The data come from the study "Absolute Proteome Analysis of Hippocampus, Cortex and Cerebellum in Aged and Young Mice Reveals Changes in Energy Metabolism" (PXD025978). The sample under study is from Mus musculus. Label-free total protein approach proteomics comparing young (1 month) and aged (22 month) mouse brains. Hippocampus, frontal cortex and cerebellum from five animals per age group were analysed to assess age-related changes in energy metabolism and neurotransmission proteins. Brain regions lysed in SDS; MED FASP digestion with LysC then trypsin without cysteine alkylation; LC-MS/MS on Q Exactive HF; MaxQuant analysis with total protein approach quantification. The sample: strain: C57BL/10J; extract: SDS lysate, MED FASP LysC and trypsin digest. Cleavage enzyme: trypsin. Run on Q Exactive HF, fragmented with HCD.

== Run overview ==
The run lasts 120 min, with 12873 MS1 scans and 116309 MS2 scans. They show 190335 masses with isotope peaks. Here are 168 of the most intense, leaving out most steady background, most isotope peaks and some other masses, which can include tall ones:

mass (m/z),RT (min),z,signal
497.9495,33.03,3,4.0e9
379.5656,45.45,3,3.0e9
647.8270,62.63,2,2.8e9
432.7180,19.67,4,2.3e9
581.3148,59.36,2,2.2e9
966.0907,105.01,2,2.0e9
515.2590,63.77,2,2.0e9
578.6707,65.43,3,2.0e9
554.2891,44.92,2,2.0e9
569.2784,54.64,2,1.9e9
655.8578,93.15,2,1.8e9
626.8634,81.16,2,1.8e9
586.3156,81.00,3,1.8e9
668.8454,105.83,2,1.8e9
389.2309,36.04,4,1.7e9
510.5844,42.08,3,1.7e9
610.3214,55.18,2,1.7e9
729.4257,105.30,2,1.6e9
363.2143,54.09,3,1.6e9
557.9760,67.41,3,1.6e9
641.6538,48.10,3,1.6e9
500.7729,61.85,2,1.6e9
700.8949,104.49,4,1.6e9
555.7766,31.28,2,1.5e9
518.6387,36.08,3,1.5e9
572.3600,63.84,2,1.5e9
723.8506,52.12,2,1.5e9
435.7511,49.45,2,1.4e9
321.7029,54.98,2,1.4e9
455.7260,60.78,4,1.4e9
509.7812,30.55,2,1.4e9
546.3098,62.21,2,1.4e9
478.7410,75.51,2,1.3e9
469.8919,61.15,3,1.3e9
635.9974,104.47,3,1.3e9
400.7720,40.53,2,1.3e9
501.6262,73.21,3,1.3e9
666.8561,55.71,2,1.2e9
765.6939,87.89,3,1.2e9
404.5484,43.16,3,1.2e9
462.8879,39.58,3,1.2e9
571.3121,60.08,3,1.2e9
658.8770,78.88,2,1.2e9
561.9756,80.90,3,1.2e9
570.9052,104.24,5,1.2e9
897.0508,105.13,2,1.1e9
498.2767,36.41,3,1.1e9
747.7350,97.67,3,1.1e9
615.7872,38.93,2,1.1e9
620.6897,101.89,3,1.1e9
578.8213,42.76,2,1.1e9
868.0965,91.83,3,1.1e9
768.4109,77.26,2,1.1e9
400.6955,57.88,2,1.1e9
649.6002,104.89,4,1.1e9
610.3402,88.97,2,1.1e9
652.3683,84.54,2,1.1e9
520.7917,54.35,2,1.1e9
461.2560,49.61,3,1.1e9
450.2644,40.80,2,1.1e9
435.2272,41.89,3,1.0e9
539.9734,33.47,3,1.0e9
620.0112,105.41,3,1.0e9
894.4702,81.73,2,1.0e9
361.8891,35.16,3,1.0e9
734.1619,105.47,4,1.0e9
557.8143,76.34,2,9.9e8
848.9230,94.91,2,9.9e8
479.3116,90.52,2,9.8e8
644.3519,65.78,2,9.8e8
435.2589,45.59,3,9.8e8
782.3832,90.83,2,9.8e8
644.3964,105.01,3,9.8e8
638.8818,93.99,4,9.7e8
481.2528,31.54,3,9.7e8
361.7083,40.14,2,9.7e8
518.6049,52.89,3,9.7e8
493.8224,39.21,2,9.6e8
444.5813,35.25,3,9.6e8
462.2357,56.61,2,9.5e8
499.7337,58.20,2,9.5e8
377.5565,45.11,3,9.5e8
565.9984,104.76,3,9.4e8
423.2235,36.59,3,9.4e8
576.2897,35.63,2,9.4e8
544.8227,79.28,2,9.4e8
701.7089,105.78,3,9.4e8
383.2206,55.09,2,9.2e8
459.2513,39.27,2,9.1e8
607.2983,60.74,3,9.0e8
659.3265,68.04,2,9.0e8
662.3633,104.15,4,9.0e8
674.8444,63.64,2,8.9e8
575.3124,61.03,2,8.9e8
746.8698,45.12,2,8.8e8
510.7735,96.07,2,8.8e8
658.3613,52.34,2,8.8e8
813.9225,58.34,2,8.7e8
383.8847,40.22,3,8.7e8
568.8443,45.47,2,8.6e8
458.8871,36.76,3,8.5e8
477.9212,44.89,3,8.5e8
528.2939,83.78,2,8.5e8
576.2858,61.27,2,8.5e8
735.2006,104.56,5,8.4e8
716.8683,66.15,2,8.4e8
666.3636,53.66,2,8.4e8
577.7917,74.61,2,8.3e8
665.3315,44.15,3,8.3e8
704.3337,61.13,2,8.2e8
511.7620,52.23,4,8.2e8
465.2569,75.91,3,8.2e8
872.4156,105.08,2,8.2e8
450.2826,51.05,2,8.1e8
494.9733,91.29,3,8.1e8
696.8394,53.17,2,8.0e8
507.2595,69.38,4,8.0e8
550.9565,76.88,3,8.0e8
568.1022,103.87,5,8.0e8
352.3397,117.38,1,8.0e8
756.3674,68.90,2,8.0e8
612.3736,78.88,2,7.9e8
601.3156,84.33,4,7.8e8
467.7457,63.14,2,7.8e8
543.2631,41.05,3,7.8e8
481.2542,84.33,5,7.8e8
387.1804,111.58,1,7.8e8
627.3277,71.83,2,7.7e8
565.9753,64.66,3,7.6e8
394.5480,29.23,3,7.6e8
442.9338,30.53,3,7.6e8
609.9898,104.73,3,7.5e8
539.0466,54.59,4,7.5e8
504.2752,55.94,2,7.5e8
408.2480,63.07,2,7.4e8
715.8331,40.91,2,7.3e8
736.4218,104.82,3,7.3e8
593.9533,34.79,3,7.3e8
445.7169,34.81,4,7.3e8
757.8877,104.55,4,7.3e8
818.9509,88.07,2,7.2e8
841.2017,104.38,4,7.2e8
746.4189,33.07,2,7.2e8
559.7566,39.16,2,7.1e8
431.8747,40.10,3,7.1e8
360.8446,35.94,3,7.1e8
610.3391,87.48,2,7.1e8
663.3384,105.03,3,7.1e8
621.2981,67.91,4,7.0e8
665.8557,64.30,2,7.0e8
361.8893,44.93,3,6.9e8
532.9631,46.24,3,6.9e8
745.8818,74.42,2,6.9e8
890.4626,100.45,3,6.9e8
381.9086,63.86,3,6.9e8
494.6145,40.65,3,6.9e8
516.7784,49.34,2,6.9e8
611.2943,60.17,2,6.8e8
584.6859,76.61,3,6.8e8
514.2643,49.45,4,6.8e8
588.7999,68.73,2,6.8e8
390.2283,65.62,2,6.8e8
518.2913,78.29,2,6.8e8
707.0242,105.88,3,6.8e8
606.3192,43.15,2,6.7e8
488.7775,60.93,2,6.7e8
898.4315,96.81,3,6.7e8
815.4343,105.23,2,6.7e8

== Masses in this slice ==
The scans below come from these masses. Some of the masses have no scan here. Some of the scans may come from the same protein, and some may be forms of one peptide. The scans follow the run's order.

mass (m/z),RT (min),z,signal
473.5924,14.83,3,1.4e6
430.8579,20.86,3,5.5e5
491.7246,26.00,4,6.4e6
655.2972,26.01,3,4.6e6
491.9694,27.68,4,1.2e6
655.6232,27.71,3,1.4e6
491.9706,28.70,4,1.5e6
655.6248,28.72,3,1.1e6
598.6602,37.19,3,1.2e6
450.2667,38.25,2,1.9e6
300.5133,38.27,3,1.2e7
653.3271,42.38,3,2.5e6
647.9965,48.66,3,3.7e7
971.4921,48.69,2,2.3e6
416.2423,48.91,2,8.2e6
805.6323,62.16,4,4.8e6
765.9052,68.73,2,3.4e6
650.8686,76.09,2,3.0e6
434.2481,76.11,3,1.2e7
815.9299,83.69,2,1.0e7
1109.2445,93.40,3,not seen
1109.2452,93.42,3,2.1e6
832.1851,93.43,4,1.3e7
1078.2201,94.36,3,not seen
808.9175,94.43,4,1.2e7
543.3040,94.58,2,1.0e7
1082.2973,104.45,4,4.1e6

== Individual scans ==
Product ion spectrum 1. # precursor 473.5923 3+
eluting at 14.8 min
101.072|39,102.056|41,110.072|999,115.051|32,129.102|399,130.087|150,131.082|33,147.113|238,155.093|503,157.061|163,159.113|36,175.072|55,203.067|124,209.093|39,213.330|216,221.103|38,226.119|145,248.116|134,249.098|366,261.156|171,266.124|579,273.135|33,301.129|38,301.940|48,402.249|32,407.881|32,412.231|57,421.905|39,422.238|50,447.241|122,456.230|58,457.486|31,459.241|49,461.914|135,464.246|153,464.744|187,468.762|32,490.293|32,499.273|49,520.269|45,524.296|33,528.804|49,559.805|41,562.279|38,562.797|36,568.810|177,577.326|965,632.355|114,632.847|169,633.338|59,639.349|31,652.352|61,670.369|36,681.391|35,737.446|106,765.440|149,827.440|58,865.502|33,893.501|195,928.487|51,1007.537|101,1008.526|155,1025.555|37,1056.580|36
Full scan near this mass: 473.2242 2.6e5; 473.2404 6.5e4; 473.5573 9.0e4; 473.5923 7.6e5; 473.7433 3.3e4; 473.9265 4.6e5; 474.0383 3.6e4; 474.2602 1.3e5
Peaks accounted for:
110.072 immonium H
577.326 y11++
266.124 b2+
129.102 y1-H2O+
249.098 b2-NH3+
147.113 y1+
568.810 y11-NH3++
261.156 y2+
632.847 y12-NH3++
130.087 y1-NH3+
226.119 int(QP)
248.116 b2-H2O+
528.804 y10++
459.241 b9++
101.072 immonium Q
131.082 y2++
524.296 int(PGGGRV)
115.051 int(GG)
Best candidate: HQPGGGRVQIQNK, likely
From: a variant or close relative of Microtubule-associated protein (Map4, E9PZ43), if the peptide is right

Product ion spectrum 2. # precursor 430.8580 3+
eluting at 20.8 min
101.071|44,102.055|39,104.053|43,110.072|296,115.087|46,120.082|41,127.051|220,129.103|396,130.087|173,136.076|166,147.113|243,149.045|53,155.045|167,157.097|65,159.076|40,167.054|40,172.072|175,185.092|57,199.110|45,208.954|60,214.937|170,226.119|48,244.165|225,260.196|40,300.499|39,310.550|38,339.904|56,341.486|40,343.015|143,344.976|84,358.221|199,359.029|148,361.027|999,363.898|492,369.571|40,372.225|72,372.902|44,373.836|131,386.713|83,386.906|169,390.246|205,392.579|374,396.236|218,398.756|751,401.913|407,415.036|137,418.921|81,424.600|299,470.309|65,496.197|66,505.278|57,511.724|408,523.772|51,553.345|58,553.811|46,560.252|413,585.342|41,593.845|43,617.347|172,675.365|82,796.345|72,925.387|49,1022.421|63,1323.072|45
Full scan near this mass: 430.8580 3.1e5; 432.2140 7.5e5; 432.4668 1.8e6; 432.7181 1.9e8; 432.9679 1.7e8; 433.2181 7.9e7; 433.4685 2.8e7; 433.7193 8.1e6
Peaks accounted for:
560.252 y10++
511.724 y9++
129.103 y1-H2O+
147.113 y1+
390.246 y3+
172.072 b2+
130.087 y1-NH3+
155.045 b2-NH3+
373.836 y10+++
796.345 y7+
505.278 y4+
925.387 y8+
104.053 immonium M
341.486 y9+++
102.055 immonium E
Best candidate: GNPPECGMDSRK, near certain
From: Microtubule-associated protein (Map4, E9PZ43)

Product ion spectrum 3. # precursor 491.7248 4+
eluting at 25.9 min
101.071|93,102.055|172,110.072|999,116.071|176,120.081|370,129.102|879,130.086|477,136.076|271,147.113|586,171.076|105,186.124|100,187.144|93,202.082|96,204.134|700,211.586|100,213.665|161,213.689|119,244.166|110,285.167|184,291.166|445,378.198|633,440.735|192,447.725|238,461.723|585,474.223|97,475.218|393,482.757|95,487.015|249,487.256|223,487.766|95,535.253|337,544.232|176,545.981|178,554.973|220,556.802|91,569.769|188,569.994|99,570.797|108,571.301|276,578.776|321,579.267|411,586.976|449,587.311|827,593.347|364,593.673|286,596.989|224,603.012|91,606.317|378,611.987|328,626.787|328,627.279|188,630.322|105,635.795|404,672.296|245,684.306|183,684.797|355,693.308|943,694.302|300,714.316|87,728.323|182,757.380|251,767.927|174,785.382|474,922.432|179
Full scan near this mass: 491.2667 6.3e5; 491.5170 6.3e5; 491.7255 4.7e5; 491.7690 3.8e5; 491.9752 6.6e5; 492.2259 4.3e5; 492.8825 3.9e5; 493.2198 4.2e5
Peaks accounted for:
110.072 immonium H
693.308 b11++
129.102 y1-H2O+
204.134 y2+
378.198 y4+
147.113 y1+
461.723 b7++
130.086 y1-NH3+
785.382 b6+
291.166 y3+
579.267 y6+
635.795 b10++
475.218 y5-NH3+
120.081 immonium F
684.797 b11-NH3++
535.253 b8++
626.787 b10-H2O++
578.776 b9++
694.302 y7+
757.380 a6+
672.296 b5+
627.279 b10-NH3++
569.769 b9-H2O++
684.306 b11-H2O++
922.432 b7+
544.232 b4+
102.055 a1+
186.124 y2-H2O+
474.223 y13+++
202.082 int(SN)
101.071 immonium Q
Best candidate: EREEQIHFSNDSNSSGK, near certain
From: Microtubule-associated protein (Map4, E9PZ43)

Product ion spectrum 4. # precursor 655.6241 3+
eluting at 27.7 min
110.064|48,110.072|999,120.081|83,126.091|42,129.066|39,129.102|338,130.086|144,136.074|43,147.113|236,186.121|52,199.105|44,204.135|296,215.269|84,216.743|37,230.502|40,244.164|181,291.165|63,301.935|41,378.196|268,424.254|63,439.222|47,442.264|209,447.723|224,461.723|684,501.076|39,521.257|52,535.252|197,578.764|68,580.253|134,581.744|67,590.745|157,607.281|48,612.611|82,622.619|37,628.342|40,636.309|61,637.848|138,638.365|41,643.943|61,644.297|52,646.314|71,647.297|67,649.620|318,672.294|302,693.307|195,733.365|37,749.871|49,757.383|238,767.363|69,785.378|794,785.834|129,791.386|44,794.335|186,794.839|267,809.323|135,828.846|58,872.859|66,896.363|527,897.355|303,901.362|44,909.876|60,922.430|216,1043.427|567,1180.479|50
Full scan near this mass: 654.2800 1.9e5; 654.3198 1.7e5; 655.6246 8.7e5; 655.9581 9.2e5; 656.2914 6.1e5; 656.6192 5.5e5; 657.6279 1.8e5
Against scan 3, the neutral mass is about 0.98 Da heavier. Recurring here: that scan's b7++, b8++, b9++, b11++, y1+, y2+, y3+ and y4+. Moved by the same mass: scan 3's y6+ to 580.253.
Peaks accounted for:
110.072 immonium H
785.378 b6+
461.723 b7++
1043.427 y10+
896.363 y9+
129.102 y1-H2O+
649.620 precursor-H2O+++
672.294 b5+
204.135 y2+
378.196 y4+
794.839 b13++ M+1
757.383 a6+
147.113 y1+
922.430 b7+
535.252 b8++
693.307 b11++
794.335 b13++
590.745 y11++
130.086 y1-NH3+
809.323 y8+
580.253 y6+
785.834 b13-NH3++
120.081 immonium F
612.611 y16+++
767.363 b6-H2O+
578.764 b9++
647.297 y12++
581.744 y11-H2O++
872.859 b15-NH3++
291.165 y3+
909.876 b16++
828.846 b14-H2O++
644.297 a5+
1180.479 y11+
901.362 b16-NH3++
Best candidate: EREEQIHFSNDSN(+0.98)SSGK, near certain
From: Microtubule-associated protein (Map4, E9PZ43)

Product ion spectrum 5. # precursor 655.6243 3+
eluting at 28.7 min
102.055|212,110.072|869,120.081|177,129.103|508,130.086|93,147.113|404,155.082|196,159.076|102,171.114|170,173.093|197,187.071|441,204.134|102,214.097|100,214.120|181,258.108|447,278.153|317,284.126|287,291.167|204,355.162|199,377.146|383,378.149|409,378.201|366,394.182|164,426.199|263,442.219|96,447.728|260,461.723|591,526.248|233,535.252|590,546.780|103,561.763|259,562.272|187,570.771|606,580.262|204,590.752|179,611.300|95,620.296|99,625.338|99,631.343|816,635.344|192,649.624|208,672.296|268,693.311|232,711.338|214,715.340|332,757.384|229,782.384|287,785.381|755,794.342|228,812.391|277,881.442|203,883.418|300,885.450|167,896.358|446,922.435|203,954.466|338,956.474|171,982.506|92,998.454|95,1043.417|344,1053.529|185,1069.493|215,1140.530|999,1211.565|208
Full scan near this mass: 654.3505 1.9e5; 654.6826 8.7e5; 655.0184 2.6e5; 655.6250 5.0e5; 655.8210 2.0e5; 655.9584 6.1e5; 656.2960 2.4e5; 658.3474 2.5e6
Same precursor as scan 4. Shared peaks include scan 4's y1+, y2+, y3+, y4+, y6+, y9+, y10+ and y11++.
Peaks accounted for:
110.072 immonium H
785.381 b6+
461.723 b7++
535.252 b8++
129.103 y1-H2O+
896.358 y9+
147.113 y1+
378.201 y4+
1043.417 y10+
672.296 b5+
526.248 b8-H2O++
693.311 b11++
757.384 a6+
794.342 b13++
1069.493 b8+
102.055 a1+
649.624 precursor-H2O+++
580.262 y6+
291.167 y3+
922.435 b7+
590.752 y11++
120.081 immonium F
204.134 y2+
130.086 y1-NH3+
Best candidate: EREEQIHFSNDSN(+0.98)SSGK, near certain
From: Microtubule-associated protein (Map4, E9PZ43)

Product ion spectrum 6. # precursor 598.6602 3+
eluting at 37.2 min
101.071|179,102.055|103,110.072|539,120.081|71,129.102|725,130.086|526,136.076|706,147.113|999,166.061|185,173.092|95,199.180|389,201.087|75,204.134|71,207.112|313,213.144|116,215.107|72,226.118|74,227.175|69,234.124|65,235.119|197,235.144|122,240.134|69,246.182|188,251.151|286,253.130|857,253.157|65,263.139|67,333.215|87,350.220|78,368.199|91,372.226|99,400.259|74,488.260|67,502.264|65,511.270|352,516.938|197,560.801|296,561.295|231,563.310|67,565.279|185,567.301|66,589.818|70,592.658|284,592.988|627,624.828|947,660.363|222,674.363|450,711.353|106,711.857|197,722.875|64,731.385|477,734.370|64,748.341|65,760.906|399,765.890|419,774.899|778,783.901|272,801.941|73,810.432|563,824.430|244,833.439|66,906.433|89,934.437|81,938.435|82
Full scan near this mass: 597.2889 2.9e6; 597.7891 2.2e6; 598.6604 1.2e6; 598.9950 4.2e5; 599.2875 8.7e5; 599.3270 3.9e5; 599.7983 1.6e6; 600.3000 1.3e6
Peaks accounted for:
147.113 y1+
624.828 b12++
774.899 b15++
129.102 y1-H2O+
136.076 immonium Y
592.988 precursor-NH3+++
810.432 y16-H2O++
130.086 y1-NH3+
731.385 b14++
674.363 b13++
765.890 b15-H2O++
511.270 b10++
560.801 b11++
592.658 precursor-H2O+++
824.430 b16++
246.182 y2+
101.071 immonium Q
333.215 y3+
502.264 b10-H2O++
722.875 b14-NH3++
734.370 b7+
Best candidate: RGSYRGGSISVQVNSVK, near certain
From: Nucleolar and coiled-body phosphoprotein 1 (Nolc1, E9Q5C9)

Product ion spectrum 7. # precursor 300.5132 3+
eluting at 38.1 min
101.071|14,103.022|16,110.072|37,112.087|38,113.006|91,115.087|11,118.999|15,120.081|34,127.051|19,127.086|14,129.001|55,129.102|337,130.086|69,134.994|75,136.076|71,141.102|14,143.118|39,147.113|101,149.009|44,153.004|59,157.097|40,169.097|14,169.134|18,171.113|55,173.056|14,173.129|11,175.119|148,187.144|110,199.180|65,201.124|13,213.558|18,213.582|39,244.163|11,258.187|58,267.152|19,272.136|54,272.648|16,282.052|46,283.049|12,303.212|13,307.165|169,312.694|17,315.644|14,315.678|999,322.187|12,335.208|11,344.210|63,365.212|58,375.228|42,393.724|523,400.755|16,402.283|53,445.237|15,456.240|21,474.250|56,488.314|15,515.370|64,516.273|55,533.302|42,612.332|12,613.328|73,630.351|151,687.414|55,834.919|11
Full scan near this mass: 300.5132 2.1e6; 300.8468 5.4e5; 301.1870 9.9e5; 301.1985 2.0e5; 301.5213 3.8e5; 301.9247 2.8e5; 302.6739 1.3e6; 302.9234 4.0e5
Peaks accounted for:
315.678 y5++
393.724 y7++
129.102 int(GV-CO)
307.165 y5-NH3++
630.351 y5+
175.119 y1+
613.328 y5-NH3+
365.212 y6++
171.113 b2+
516.273 y4-NH3+
533.302 y4+
157.097 int(GV)
143.118 a2+
112.087 immonium R-NH3
456.240 int(PAMR)
267.152 y4++
445.237 y3-NH3+
141.102 int(PA-CO)
169.097 int(PA)
Best candidate: LGVPAMRR, very likely
From: Microtubule-associated protein (Map4, E9PZ43)

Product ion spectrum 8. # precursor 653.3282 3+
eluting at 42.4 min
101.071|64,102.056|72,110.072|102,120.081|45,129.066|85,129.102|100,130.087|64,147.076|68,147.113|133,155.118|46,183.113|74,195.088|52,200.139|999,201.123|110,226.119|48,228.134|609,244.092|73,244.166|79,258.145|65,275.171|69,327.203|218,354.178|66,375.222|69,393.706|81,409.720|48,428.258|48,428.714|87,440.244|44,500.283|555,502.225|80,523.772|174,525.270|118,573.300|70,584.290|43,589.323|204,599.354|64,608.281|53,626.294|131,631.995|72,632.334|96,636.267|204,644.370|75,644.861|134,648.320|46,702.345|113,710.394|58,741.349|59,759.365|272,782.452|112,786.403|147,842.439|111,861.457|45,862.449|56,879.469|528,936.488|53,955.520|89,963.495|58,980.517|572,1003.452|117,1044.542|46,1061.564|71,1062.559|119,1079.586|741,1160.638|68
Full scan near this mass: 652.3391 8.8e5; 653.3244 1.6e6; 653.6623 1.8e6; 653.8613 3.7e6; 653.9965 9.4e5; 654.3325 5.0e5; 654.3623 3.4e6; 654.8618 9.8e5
Peaks accounted for:
500.283 y4+
759.365 b7+
147.113 y1+
1003.452 b9+
702.345 b6+
842.439 y7+
129.102 y1-H2O+
632.334 precursor-CH4SO+++ M+1
955.520 y8+
428.714 b8++
502.225 b9++
102.056 immonium E
631.995 precursor-CH4SO+++
573.300 b5+
275.171 y2+
354.178 int(PQQ)
258.145 y2-NH3+
599.354 y5+
130.087 y1-NH3+
101.071 immonium Q
741.349 b7-H2O+
Best candidate: LRSSEEGPM(+15.99)LDQVPQQK, near certain
From: Microtubule-associated protein (Map4, E9PZ43)

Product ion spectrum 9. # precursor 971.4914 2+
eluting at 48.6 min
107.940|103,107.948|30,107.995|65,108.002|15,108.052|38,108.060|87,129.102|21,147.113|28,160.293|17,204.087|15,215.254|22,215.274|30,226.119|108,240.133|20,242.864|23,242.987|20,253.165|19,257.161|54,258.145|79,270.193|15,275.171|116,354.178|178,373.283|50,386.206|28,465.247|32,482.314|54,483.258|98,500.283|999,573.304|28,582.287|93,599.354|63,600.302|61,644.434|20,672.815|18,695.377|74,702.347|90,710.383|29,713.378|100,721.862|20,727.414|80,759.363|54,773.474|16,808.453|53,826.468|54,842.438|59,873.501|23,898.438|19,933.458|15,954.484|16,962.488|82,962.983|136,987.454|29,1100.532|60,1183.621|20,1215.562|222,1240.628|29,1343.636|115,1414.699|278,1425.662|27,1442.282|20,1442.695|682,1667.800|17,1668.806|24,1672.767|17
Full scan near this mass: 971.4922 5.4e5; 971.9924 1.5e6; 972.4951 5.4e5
Against scan 8, this peptide measures about 15.99 Da lighter. The peaks in common include scan 8's b5+, b6+, b7+, y1+, y2+, y4+, y5+ and y7+. Moved by the same mass: that scan's b9+ to 987.454.
Peaks accounted for:
500.283 y4+
1442.695 b13+
1414.699 a13+
1215.562 b11+
354.178 int(PQQ)
962.983 precursor-NH3++
275.171 y2+
1343.636 b12+
226.119 int(PQ)
483.258 y4-NH3+
702.347 b6+
962.488 precursor-H2O++
727.414 y6+
258.145 y2-NH3+
599.354 y5+
1100.532 b10+
842.438 y7+
759.363 b7+
257.161 y2-H2O+
987.454 b9+
710.383 y6-NH3+
1240.628 y11+
147.113 y1+
573.304 b5+
386.206 y3-NH3+
1425.662 b13-NH3+
1668.806 b15+ M+1
129.102 y1-H2O+
721.862 b13++
1183.621 y10+
253.165 b2-NH3+
898.438 b16++
1672.767 y15+
1667.800 b15+
270.193 b2+
Best candidate: LRSSEEGPMLDQVPQQK, near certain
From: Microtubule-associated protein (Map4, E9PZ43)

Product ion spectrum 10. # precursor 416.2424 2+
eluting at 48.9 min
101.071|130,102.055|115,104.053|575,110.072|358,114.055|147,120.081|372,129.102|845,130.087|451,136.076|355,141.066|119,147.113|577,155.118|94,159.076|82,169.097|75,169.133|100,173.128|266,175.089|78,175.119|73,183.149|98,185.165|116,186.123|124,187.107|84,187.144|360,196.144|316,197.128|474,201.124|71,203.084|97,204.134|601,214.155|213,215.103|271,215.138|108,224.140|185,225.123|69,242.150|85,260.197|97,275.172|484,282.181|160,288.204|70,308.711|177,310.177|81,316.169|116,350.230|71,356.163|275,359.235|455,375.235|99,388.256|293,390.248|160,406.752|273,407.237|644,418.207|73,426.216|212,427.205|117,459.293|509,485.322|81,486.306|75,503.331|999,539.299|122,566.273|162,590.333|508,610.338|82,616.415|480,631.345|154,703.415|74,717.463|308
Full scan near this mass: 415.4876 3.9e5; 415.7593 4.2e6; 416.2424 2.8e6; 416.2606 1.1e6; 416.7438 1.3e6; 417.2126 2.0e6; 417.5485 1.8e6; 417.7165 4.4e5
Peaks accounted for:
129.102 y1-H2O+
407.237 precursor-H2O++
204.134 y2+
147.113 y1+
104.053 immonium M
459.293 y5+
590.333 y6+
275.172 y3+
130.087 y1-NH3+
388.256 y4+
356.163 b3-NH3+
214.155 a2+
426.216 b4-H2O+
224.140 b2-H2O+
101.071 a1+
186.123 y2-H2O+
539.299 b5-H2O+
427.205 b4-NH3+
316.169 int(LMA)
203.084 int(MA)
242.150 b2+
187.107 y2-NH3+
610.338 b6-H2O+
175.089 int(MA-CO)
703.415 y7+
225.123 b2-NH3+
Best candidate: QLMALAGK, near certain
From: Microtubule-associated protein (Map4, E9PZ43)

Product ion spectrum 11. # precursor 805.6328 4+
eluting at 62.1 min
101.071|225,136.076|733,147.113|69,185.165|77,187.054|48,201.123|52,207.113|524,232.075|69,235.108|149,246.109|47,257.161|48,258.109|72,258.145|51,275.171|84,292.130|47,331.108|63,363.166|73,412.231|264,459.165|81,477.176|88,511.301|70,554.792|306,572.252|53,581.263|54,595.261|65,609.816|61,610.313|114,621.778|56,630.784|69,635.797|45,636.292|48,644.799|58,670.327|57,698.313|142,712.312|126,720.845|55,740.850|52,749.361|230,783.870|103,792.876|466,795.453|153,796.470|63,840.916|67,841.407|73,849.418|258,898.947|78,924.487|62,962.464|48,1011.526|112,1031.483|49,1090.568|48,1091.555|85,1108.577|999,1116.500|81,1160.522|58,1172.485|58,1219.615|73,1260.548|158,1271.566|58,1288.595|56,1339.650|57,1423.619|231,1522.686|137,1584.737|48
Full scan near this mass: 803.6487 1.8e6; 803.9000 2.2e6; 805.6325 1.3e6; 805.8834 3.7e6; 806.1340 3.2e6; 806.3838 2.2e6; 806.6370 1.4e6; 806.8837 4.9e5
Peaks accounted for:
1108.577 y10+
136.076 immonium Y
207.113 a2+
792.876 y15++
554.792 y10++
412.231 y3+
849.418 y16++
1423.619 b13+
749.361 y14++
101.071 immonium Q
1260.548 b12+
795.453 y7+
235.108 b2+
1522.686 b14+
712.312 b13++
610.313 y11-NH3++
1011.526 y9+
783.870 y15-H2O++
1091.555 y10-NH3+
275.171 y2+
1116.500 b10+
898.947 y17++
363.166 b3+
1219.615 y11-NH3+
258.109 int(QE)
511.301 y4+
147.113 y1+
630.784 b12++
232.075 int(CQ)
840.916 y16-NH3++
924.487 y8+
609.816 y11-H2O++
1339.650 y12+
670.327 y12++
621.778 b12-H2O++
720.845 y13++
740.850 y14-NH3++
201.123 int(IS)
258.145 y2-NH3+
1584.737 y15+
257.161 y2-H2O+
1090.568 y10-H2O+
246.109 int(TSG)
292.130 int(YQ)
Best candidate: AYQETSGHLESGYVISGTCQPSEGNLVHQK, near certain
From: Microtubule-associated protein (Map4, E9PZ43)

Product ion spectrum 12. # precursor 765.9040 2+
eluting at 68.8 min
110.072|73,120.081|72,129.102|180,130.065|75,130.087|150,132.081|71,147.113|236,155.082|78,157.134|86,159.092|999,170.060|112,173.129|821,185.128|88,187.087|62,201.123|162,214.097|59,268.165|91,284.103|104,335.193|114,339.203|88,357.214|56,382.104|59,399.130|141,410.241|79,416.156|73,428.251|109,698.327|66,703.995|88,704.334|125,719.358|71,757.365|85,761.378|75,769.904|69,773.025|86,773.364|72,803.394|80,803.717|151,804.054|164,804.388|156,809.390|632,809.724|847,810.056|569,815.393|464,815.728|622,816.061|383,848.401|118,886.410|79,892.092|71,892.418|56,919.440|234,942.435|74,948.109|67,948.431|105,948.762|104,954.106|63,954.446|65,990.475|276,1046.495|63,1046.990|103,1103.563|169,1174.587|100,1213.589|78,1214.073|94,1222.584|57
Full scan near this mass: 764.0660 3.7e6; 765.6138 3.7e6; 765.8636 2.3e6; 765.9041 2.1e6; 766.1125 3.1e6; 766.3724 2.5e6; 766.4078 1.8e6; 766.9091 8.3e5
Peaks accounted for:
990.475 y9+
147.113 y1+
919.440 y8+
129.102 y1-H2O+
1103.563 y10+
130.087 y1-NH3+
848.401 y7+
428.251 b5+
1174.587 y11+
268.165 b3-H2O+
185.128 b2+
339.203 b4-H2O+
157.134 a2+
410.241 b5-H2O+
719.358 y6+
357.214 b4+
Best candidate: ALTAALAAEDEQLSK, near certain
From: Microtubule-associated protein (Map4, E9PZ43)

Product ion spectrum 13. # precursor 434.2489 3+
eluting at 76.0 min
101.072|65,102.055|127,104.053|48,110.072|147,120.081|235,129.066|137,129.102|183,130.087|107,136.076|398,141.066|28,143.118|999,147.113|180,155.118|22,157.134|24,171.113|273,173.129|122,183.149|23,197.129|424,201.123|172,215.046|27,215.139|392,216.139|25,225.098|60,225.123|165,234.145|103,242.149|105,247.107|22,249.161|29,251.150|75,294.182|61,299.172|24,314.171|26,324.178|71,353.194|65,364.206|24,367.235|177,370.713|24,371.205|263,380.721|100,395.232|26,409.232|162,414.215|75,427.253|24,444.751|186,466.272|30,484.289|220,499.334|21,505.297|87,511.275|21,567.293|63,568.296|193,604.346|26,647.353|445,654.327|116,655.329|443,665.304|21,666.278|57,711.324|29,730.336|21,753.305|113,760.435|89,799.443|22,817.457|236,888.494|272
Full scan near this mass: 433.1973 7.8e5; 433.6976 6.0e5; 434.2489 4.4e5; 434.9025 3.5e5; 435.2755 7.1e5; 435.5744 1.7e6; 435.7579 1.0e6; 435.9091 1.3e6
Peaks accounted for:
143.118 int(LG-CO)
647.353 y5+
136.076 immonium Y
215.139 a2+
171.113 int(LG)
888.494 y8+
371.205 y3+
484.289 y4+
444.751 y8++
129.102 y1-H2O+
147.113 y1+
225.123 b2-H2O+
409.232 y7++
110.072 immonium H
129.066 int(AG)
102.055 a1+
130.087 y1-NH3+
242.149 int(GIA)
234.145 y2+
380.721 y6++
760.435 y6+
251.150 int(LH)
414.215 int(YLH)
324.178 y5++
101.072 int(AG-CO)
353.194 y3-H2O+
225.098 int(HS)
466.272 b5-H2O+
395.232 b4-H2O+
299.172 int(GIAG)
799.443 b8-H2O+
Best candidate: ELGIAGLYLHSK, near certain
From: Microtubule-associated protein (Map4, E9PZ43)

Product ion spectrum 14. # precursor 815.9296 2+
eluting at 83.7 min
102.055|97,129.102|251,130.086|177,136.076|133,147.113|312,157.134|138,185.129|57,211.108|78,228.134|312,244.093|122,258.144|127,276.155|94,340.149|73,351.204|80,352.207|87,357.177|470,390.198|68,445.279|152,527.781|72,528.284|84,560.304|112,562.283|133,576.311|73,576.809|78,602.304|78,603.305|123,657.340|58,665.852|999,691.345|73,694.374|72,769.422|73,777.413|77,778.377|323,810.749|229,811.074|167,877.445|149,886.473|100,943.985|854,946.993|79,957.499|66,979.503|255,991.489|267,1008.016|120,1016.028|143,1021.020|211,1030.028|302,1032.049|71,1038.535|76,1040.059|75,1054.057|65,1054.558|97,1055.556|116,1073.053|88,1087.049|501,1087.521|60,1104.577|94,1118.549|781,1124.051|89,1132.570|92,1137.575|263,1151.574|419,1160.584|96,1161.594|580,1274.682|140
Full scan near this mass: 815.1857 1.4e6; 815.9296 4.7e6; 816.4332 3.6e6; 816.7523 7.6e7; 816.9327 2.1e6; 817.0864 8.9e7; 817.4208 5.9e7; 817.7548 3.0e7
Peaks accounted for:
1161.594 y11+
357.177 b3+
778.377 y7+
147.113 y1+
228.134 b2+
991.489 y9+
129.102 y1-H2O+
130.086 y1-NH3+
445.279 y4+
877.445 y8+
1274.682 y12+
560.304 y5+
102.055 immonium E
1104.577 y10+
211.108 b2-NH3+
340.149 b3-NH3+
691.345 y6+
Best candidate: LNEIGLNVSMDGQLK, near certain
From: Microtubule-associated protein (Map4, E9PZ43)

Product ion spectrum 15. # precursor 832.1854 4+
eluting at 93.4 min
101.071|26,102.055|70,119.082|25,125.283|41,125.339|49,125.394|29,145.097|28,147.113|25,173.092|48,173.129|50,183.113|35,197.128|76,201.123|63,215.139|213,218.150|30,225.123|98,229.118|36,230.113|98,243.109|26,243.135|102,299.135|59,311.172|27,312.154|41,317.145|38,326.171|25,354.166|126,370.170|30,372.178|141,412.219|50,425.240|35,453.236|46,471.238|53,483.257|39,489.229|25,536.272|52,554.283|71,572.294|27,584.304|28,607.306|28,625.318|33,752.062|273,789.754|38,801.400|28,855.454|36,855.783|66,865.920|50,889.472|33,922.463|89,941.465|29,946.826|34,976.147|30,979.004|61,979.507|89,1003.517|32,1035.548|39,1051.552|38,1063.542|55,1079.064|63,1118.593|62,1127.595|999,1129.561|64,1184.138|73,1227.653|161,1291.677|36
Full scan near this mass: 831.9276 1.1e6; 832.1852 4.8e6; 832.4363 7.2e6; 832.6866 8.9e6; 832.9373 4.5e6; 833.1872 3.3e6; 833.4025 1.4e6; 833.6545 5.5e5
Peaks accounted for:
1127.595 y20++
752.062 y20+++
215.139 a2+
1227.653 y22++
372.178 b3+
354.166 b3-H2O+
243.135 b2+
225.123 b2-H2O+
230.113 int(TQ)
922.463 y16++
979.507 y17++ M+1
1184.138 y21++
554.283 b5-H2O+
102.055 a1+
201.123 y2-NH3+
1079.064 y19++
1118.593 y20-H2O++
979.004 y17++
299.135 int(TQS-H2O)
865.920 y15++
173.092 int(TA)
453.236 b4-H2O+
1035.548 y18++
317.145 int(TQS)
789.754 y21+++
229.118 int(EV)
1291.677 y23++
625.318 b6-H2O+
1003.517 y9+
218.150 y2+
941.465 b9-H2O+
801.400 y14++
145.097 int(TA-CO)
572.294 b5+
101.071 immonium Q
147.113 y1+
Best candidate: EIEVTATQSIPSLLLEETPRDGVSRQEEAK, near certain
From: Microtubule-associated protein (Map4, E9PZ43)

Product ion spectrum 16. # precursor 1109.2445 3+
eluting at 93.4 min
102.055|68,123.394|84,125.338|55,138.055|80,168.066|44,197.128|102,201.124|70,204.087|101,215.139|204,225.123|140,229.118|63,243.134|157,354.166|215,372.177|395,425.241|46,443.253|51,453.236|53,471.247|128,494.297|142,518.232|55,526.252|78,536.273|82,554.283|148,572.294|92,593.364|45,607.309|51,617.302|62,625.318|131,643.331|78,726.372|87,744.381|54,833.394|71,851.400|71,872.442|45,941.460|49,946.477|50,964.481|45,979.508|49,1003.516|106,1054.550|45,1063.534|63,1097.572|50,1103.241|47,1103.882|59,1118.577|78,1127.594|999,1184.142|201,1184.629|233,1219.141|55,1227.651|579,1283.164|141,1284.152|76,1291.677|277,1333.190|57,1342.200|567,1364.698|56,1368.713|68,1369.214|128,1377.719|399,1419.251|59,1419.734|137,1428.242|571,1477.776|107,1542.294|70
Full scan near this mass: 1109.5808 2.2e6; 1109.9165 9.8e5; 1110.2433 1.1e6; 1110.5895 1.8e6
Same neutral mass as scan 15, at another charge and at about the same time. Recurring here: scan 15's b2+, b3+, b5+, y9+, y20++, y21++, y22++ and y23++.
Peaks accounted for:
1127.594 y20++
1227.651 y22++
1428.242 y26++
1342.200 y24++
1377.719 y25++
372.177 b3+
1291.677 y23++
354.166 b3-H2O+
215.139 a2+
1184.142 y21++
243.134 b2+
554.283 b5-H2O+
1283.164 y23-NH3++
225.123 b2-H2O+
1419.734 y26-NH3++
625.318 b6-H2O+
471.247 b4+
1369.214 y25-NH3++
1477.776 y27++
1003.516 y9+
572.294 b5+
726.372 b7-H2O+
643.331 b6+
1118.577 y20-H2O++
1542.294 y28++
201.124 y2-NH3+
1368.713 y25-H2O++
102.055 a1+
229.118 int(EV)
1419.251 y26-H2O++
1333.190 y24-H2O++
1219.141 y22-NH3++
744.381 b7+
453.236 b4-H2O+
443.253 a4+
941.460 b9-H2O+
1103.241 precursor-H2O+++
1054.550 b10-H2O+
872.442 b8+
Best candidate: EIEVTATQSIPSLLLEETPRDGVSRQEEAK, very likely
From: Microtubule-associated protein (Map4, E9PZ43)

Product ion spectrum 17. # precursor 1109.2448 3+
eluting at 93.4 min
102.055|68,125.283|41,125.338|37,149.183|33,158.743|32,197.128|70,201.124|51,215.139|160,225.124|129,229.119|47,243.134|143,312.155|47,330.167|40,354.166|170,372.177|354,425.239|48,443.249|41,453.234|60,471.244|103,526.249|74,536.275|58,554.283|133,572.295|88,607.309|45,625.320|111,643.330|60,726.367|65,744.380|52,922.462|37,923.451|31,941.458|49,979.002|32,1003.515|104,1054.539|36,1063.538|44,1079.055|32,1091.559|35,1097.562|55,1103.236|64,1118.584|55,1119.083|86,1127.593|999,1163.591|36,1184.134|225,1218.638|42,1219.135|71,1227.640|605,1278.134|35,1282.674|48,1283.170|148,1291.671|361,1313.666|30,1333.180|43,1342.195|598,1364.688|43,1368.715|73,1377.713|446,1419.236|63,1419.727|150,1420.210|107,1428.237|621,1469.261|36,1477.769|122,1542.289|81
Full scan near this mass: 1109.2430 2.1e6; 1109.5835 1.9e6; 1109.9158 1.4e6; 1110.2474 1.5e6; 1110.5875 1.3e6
Same neutral mass as scan 15, in a different charge state and at about the same time. Recurring here: scan 15's y9+, y16++, y17++, y19++, y20++, y21++, y22++ and y23++.
Peaks accounted for:
1127.593 y20++
1428.237 y26++
1227.640 y22++
1342.195 y24++
1377.713 y25++
1291.671 y23++
372.177 b3+
1184.134 y21++
354.166 b3-H2O+
215.139 a2+
1419.727 y26-NH3++
1283.170 y23-NH3++
243.134 b2+
554.283 b5-H2O+
225.124 b2-H2O+
1477.769 y27++
625.320 b6-H2O+
1003.515 y9+
471.244 b4+
572.295 b5+
1119.083 y20-NH3++
1542.289 y28++
1368.715 y25-H2O++
1219.135 y22-NH3++
102.055 a1+
726.367 b7-H2O+
1103.236 precursor-H2O+++
1419.236 y26-H2O++
453.234 b4-H2O+
643.330 b6+
1118.584 y20-H2O++
744.380 b7+
201.124 y2-NH3+
941.458 b9-H2O+
1282.674 y23-H2O++
229.119 int(EV)
1333.180 y24-H2O++
1218.638 y22-H2O++
443.249 a4+
330.167 y3-NH3+
922.462 y16++
1054.539 b10-H2O+
1469.261 y27-NH3++
979.002 y17++
1079.055 y19++
Best candidate: EIEVTATQSIPSLLLEETPRDGVSRQEEAK, very likely
From: Microtubule-associated protein (Map4, E9PZ43)

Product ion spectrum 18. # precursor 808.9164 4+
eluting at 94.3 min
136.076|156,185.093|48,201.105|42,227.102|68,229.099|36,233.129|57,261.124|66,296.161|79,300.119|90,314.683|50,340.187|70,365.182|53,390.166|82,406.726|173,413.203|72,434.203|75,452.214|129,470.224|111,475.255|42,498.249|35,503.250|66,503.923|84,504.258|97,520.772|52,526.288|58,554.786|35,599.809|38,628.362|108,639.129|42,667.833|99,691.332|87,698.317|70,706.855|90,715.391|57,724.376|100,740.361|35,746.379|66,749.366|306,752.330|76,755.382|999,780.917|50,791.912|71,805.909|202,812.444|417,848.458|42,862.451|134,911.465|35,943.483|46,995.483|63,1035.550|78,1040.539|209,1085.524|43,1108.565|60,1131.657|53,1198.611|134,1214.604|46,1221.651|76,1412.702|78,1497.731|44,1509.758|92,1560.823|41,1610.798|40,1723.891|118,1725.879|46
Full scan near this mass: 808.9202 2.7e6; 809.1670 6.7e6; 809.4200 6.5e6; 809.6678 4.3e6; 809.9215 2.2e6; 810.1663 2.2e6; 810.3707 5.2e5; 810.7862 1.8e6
Peaks accounted for:
755.382 y14++
812.444 y7+
749.366 b13++
1040.539 y9+
805.909 b14++
406.726 y7++
136.076 immonium Y
1198.611 b10+
862.451 b15++
1723.891 b15+
470.224 int(PPTSS)
628.362 y5+
504.258 y14+++ M+1
1509.758 y14+
300.119 int(PSD)
706.855 y13++
503.923 y14+++
390.166 b3+
296.161 int(PPT)
1412.702 y13+
413.203 int(LPSD)
340.187 int(PEL)
227.102 int(PE)
503.250 b4+
746.379 y14-H2O++
261.124 b2+
526.288 int(PSDLL)
233.129 a2+
715.391 y6+
520.772 y9++
314.683 y5++
185.093 int(PS)
1214.604 y11+
943.483 y8+
1497.731 b13+
1085.524 b9+
201.105 int(PM-CO)
475.255 a4+
1610.798 b14+
599.809 b10++
229.099 int(PM)
740.361 b13-H2O++
Best candidate: YPELPAREELPSDLLPPTSSPMPSPMPRK, near certain
From: Microtubule-associated protein (Map4, E9PZ43)

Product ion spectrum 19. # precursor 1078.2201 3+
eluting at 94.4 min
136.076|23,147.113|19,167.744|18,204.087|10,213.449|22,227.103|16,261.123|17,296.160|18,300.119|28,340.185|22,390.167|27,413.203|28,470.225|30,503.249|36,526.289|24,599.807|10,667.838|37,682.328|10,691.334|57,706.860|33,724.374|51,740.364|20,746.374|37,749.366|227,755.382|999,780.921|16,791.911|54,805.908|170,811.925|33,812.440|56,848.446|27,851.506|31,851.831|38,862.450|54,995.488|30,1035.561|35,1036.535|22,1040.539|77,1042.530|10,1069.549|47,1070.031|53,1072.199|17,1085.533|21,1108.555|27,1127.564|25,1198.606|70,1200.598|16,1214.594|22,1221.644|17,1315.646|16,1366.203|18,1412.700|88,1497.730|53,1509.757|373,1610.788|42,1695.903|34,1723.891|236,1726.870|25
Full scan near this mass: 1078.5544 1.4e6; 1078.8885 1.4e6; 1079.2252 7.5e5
The same neutral mass as scan 18, at another charge and at about the same time. The peaks in common include scan 18's b15++, y7+, y9+, y11+, y13+, y13++, y14+ and y14++.
Peaks accounted for:
755.382 y14++
1509.757 y14+
1723.891 b15+
749.366 b13++
805.908 b14++
1412.700 y13+
1040.539 y9+
1198.606 b10+
812.440 y7+
862.450 b15++
1497.730 b13+
1610.788 b14+
746.374 y14-H2O++
503.249 b4+
1695.903 a15+
706.860 y13++
811.925 y15++
470.225 b8-NH3++
413.203 int(LPSD)
300.119 int(PSD)
390.167 b3+
1127.564 y10+
526.289 int(PSDLL)
136.076 immonium Y
1214.594 y11+
340.185 int(PEL)
1085.533 b9+
740.364 b13-H2O++
147.113 y1+
296.160 int(PPT)
261.123 b2+
1072.199 precursor-H2O+++
1315.646 y12+
227.103 int(PE)
599.807 b10++
Best candidate: YPELPAREELPSDLLPPTSSPMPSPMPRK, near certain
From: Microtubule-associated protein (Map4, E9PZ43)

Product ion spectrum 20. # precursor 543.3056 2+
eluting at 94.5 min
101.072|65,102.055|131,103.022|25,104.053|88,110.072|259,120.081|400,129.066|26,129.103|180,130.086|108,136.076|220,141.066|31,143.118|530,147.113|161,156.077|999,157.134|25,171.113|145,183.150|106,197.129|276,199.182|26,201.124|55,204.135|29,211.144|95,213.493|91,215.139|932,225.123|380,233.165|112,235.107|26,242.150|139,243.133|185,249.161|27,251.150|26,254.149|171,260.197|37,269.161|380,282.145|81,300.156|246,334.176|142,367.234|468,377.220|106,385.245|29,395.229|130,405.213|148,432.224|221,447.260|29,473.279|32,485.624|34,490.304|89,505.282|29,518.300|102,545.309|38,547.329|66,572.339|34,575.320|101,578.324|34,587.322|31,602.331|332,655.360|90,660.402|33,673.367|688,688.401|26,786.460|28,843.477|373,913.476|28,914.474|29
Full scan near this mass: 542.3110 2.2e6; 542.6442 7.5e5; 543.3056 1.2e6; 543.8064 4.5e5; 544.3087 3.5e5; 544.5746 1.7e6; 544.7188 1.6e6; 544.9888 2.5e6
Compared with scan 13, this peptide measures about 215.13 Da lighter. Shifted by that mass: that scan's y3+ to 156.077 (y1+ here), y4+ to 269.161 (y2+ here), y5+ to 432.224 (y3+ here), y6+ to 545.309 (y4+ here), y8+ to 673.367 (y6+ here).
Peaks accounted for:
156.077 y1+
215.139 a2+
673.367 y6+
143.118 int(LG-CO)
225.123 b2-H2O+
269.161 y2+
843.477 y8+
602.331 y5+
110.072 immonium H
300.156 b3+
432.224 y3+
136.076 immonium Y
243.133 b2+
405.213 int(AGLY)
171.113 int(LG)
334.176 int(GLY)
242.150 int(GIA)
102.055 a1+
395.229 b4-H2O+
282.145 b3-H2O+
101.072 int(AG-CO)
545.309 y4+
447.260 int(GLYL)
786.460 y7+
251.150 y2-H2O+
129.066 int(AG)
Best candidate: ELGIAGLYLH, near certain
From: Microtubule-associated protein (Map4, E9PZ43)

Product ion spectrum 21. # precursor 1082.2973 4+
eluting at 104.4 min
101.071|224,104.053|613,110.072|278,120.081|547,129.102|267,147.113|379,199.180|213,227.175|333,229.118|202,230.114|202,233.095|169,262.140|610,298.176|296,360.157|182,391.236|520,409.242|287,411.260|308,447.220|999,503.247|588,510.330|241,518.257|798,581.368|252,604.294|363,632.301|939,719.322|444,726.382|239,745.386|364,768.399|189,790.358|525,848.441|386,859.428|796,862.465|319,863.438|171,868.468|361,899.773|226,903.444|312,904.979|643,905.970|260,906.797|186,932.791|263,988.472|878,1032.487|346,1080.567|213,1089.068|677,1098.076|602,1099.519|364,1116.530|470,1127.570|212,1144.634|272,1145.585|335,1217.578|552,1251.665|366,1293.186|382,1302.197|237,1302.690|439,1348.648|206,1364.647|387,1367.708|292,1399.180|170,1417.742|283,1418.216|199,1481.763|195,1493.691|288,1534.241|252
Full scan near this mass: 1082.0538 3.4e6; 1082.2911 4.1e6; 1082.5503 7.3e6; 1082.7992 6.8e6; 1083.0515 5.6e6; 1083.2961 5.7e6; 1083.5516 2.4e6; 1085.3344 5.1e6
Peaks accounted for:
447.220 y4+
632.301 y6+
988.472 y9+
518.257 y5+
859.428 y8+
1089.068 b21-H2O++
904.979 b17++
104.053 immonium M
262.140 y2+
1098.076 b21++
1217.578 y11+
120.081 immonium F
1116.530 y10+
1302.690 b25++ M+1
1364.647 y12+
848.441 b16++
1293.186 b25-H2O++
147.113 y1+
1251.665 b24++
745.386 y7+
868.468 b25+++
227.175 int(LL)
411.260 b4+
298.176 b3+
1367.708 b26++
1493.691 y13+
409.242 int(PPIT)
110.072 immonium H
1144.634 b11+
129.102 y1-H2O+
1534.241 y28-H2O++
581.368 b6+
510.330 b5+
1302.197 b25++
101.071 immonium Q
199.180 int(LL-CO)
230.114 int(TQ)
229.118 int(VE)
1481.763 b28++
360.157 int(MVE)
233.095 int(TM)
Best candidate: SPLLVAITHPDPTSEHLPTTSPPITMVEFTQENLNAGQDK, near certain
From: Microtubule-associated protein (Map4, E9PZ43)

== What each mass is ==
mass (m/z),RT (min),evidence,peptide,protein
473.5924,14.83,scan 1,HQPGGGRVQIQNK (uncertain),"a variant or close relative of Map4, if the peptide is right"
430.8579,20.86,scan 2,GNPPECGMDSRK,Map4
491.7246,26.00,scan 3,EREEQIHFSNDSNSSGK,Map4
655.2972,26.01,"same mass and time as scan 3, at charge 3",EREEQIHFSNDSNSSGK,Map4
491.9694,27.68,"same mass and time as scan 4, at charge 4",EREEQIHFSNDSN(+0.98)SSGK,Map4
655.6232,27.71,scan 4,EREEQIHFSNDSN(+0.98)SSGK,Map4
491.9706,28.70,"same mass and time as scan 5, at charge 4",EREEQIHFSNDSN(+0.98)SSGK,Map4
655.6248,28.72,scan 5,EREEQIHFSNDSN(+0.98)SSGK,Map4
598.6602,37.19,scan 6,RGSYRGGSISVQVNSVK,Nolc1
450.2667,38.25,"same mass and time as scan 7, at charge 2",LGVPAMRR,Map4
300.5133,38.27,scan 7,LGVPAMRR,Map4
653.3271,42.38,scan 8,LRSSEEGPM(+15.99)LDQVPQQK,Map4
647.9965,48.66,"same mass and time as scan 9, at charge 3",LRSSEEGPMLDQVPQQK,Map4
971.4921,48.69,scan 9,LRSSEEGPMLDQVPQQK,Map4
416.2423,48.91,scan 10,QLMALAGK,Map4
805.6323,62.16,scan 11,AYQETSGHLESGYVISGTCQPSEGNLVHQK,Map4
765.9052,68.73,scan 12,ALTAALAAEDEQLSK,Map4
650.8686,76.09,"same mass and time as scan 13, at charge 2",ELGIAGLYLHSK,Map4
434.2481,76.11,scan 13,ELGIAGLYLHSK,Map4
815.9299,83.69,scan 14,LNEIGLNVSMDGQLK,Map4
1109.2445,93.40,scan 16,EIEVTATQSIPSLLLEETPRDGVSRQEEAK,Map4
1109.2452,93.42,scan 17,EIEVTATQSIPSLLLEETPRDGVSRQEEAK,Map4
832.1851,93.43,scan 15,EIEVTATQSIPSLLLEETPRDGVSRQEEAK,Map4
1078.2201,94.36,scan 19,YPELPAREELPSDLLPPTSSPMPSPMPRK,Map4
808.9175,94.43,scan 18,YPELPAREELPSDLLPPTSSPMPSPMPRK,Map4
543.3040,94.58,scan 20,ELGIAGLYLH,Map4
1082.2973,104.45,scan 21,SPLLVAITHPDPTSEHLPTTSPPITMVEFTQENLNAGQDK,Map4

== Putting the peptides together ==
- Scans 2, 3, 4, 5, 7, 8, 9, 10, 11, 12, 13, 14, 15, 16, 17, 18, 19, 20 and 21: 13 peptides of Microtubule-associated protein (Map4, E9PZ43). These scans cover residues 10-36, 52-66, 100-129, 230-269, 274-290, 315-351, 391-407, 409-420, 455-462 and 464-493 of its 933 residues. Scan 1 may belong here too.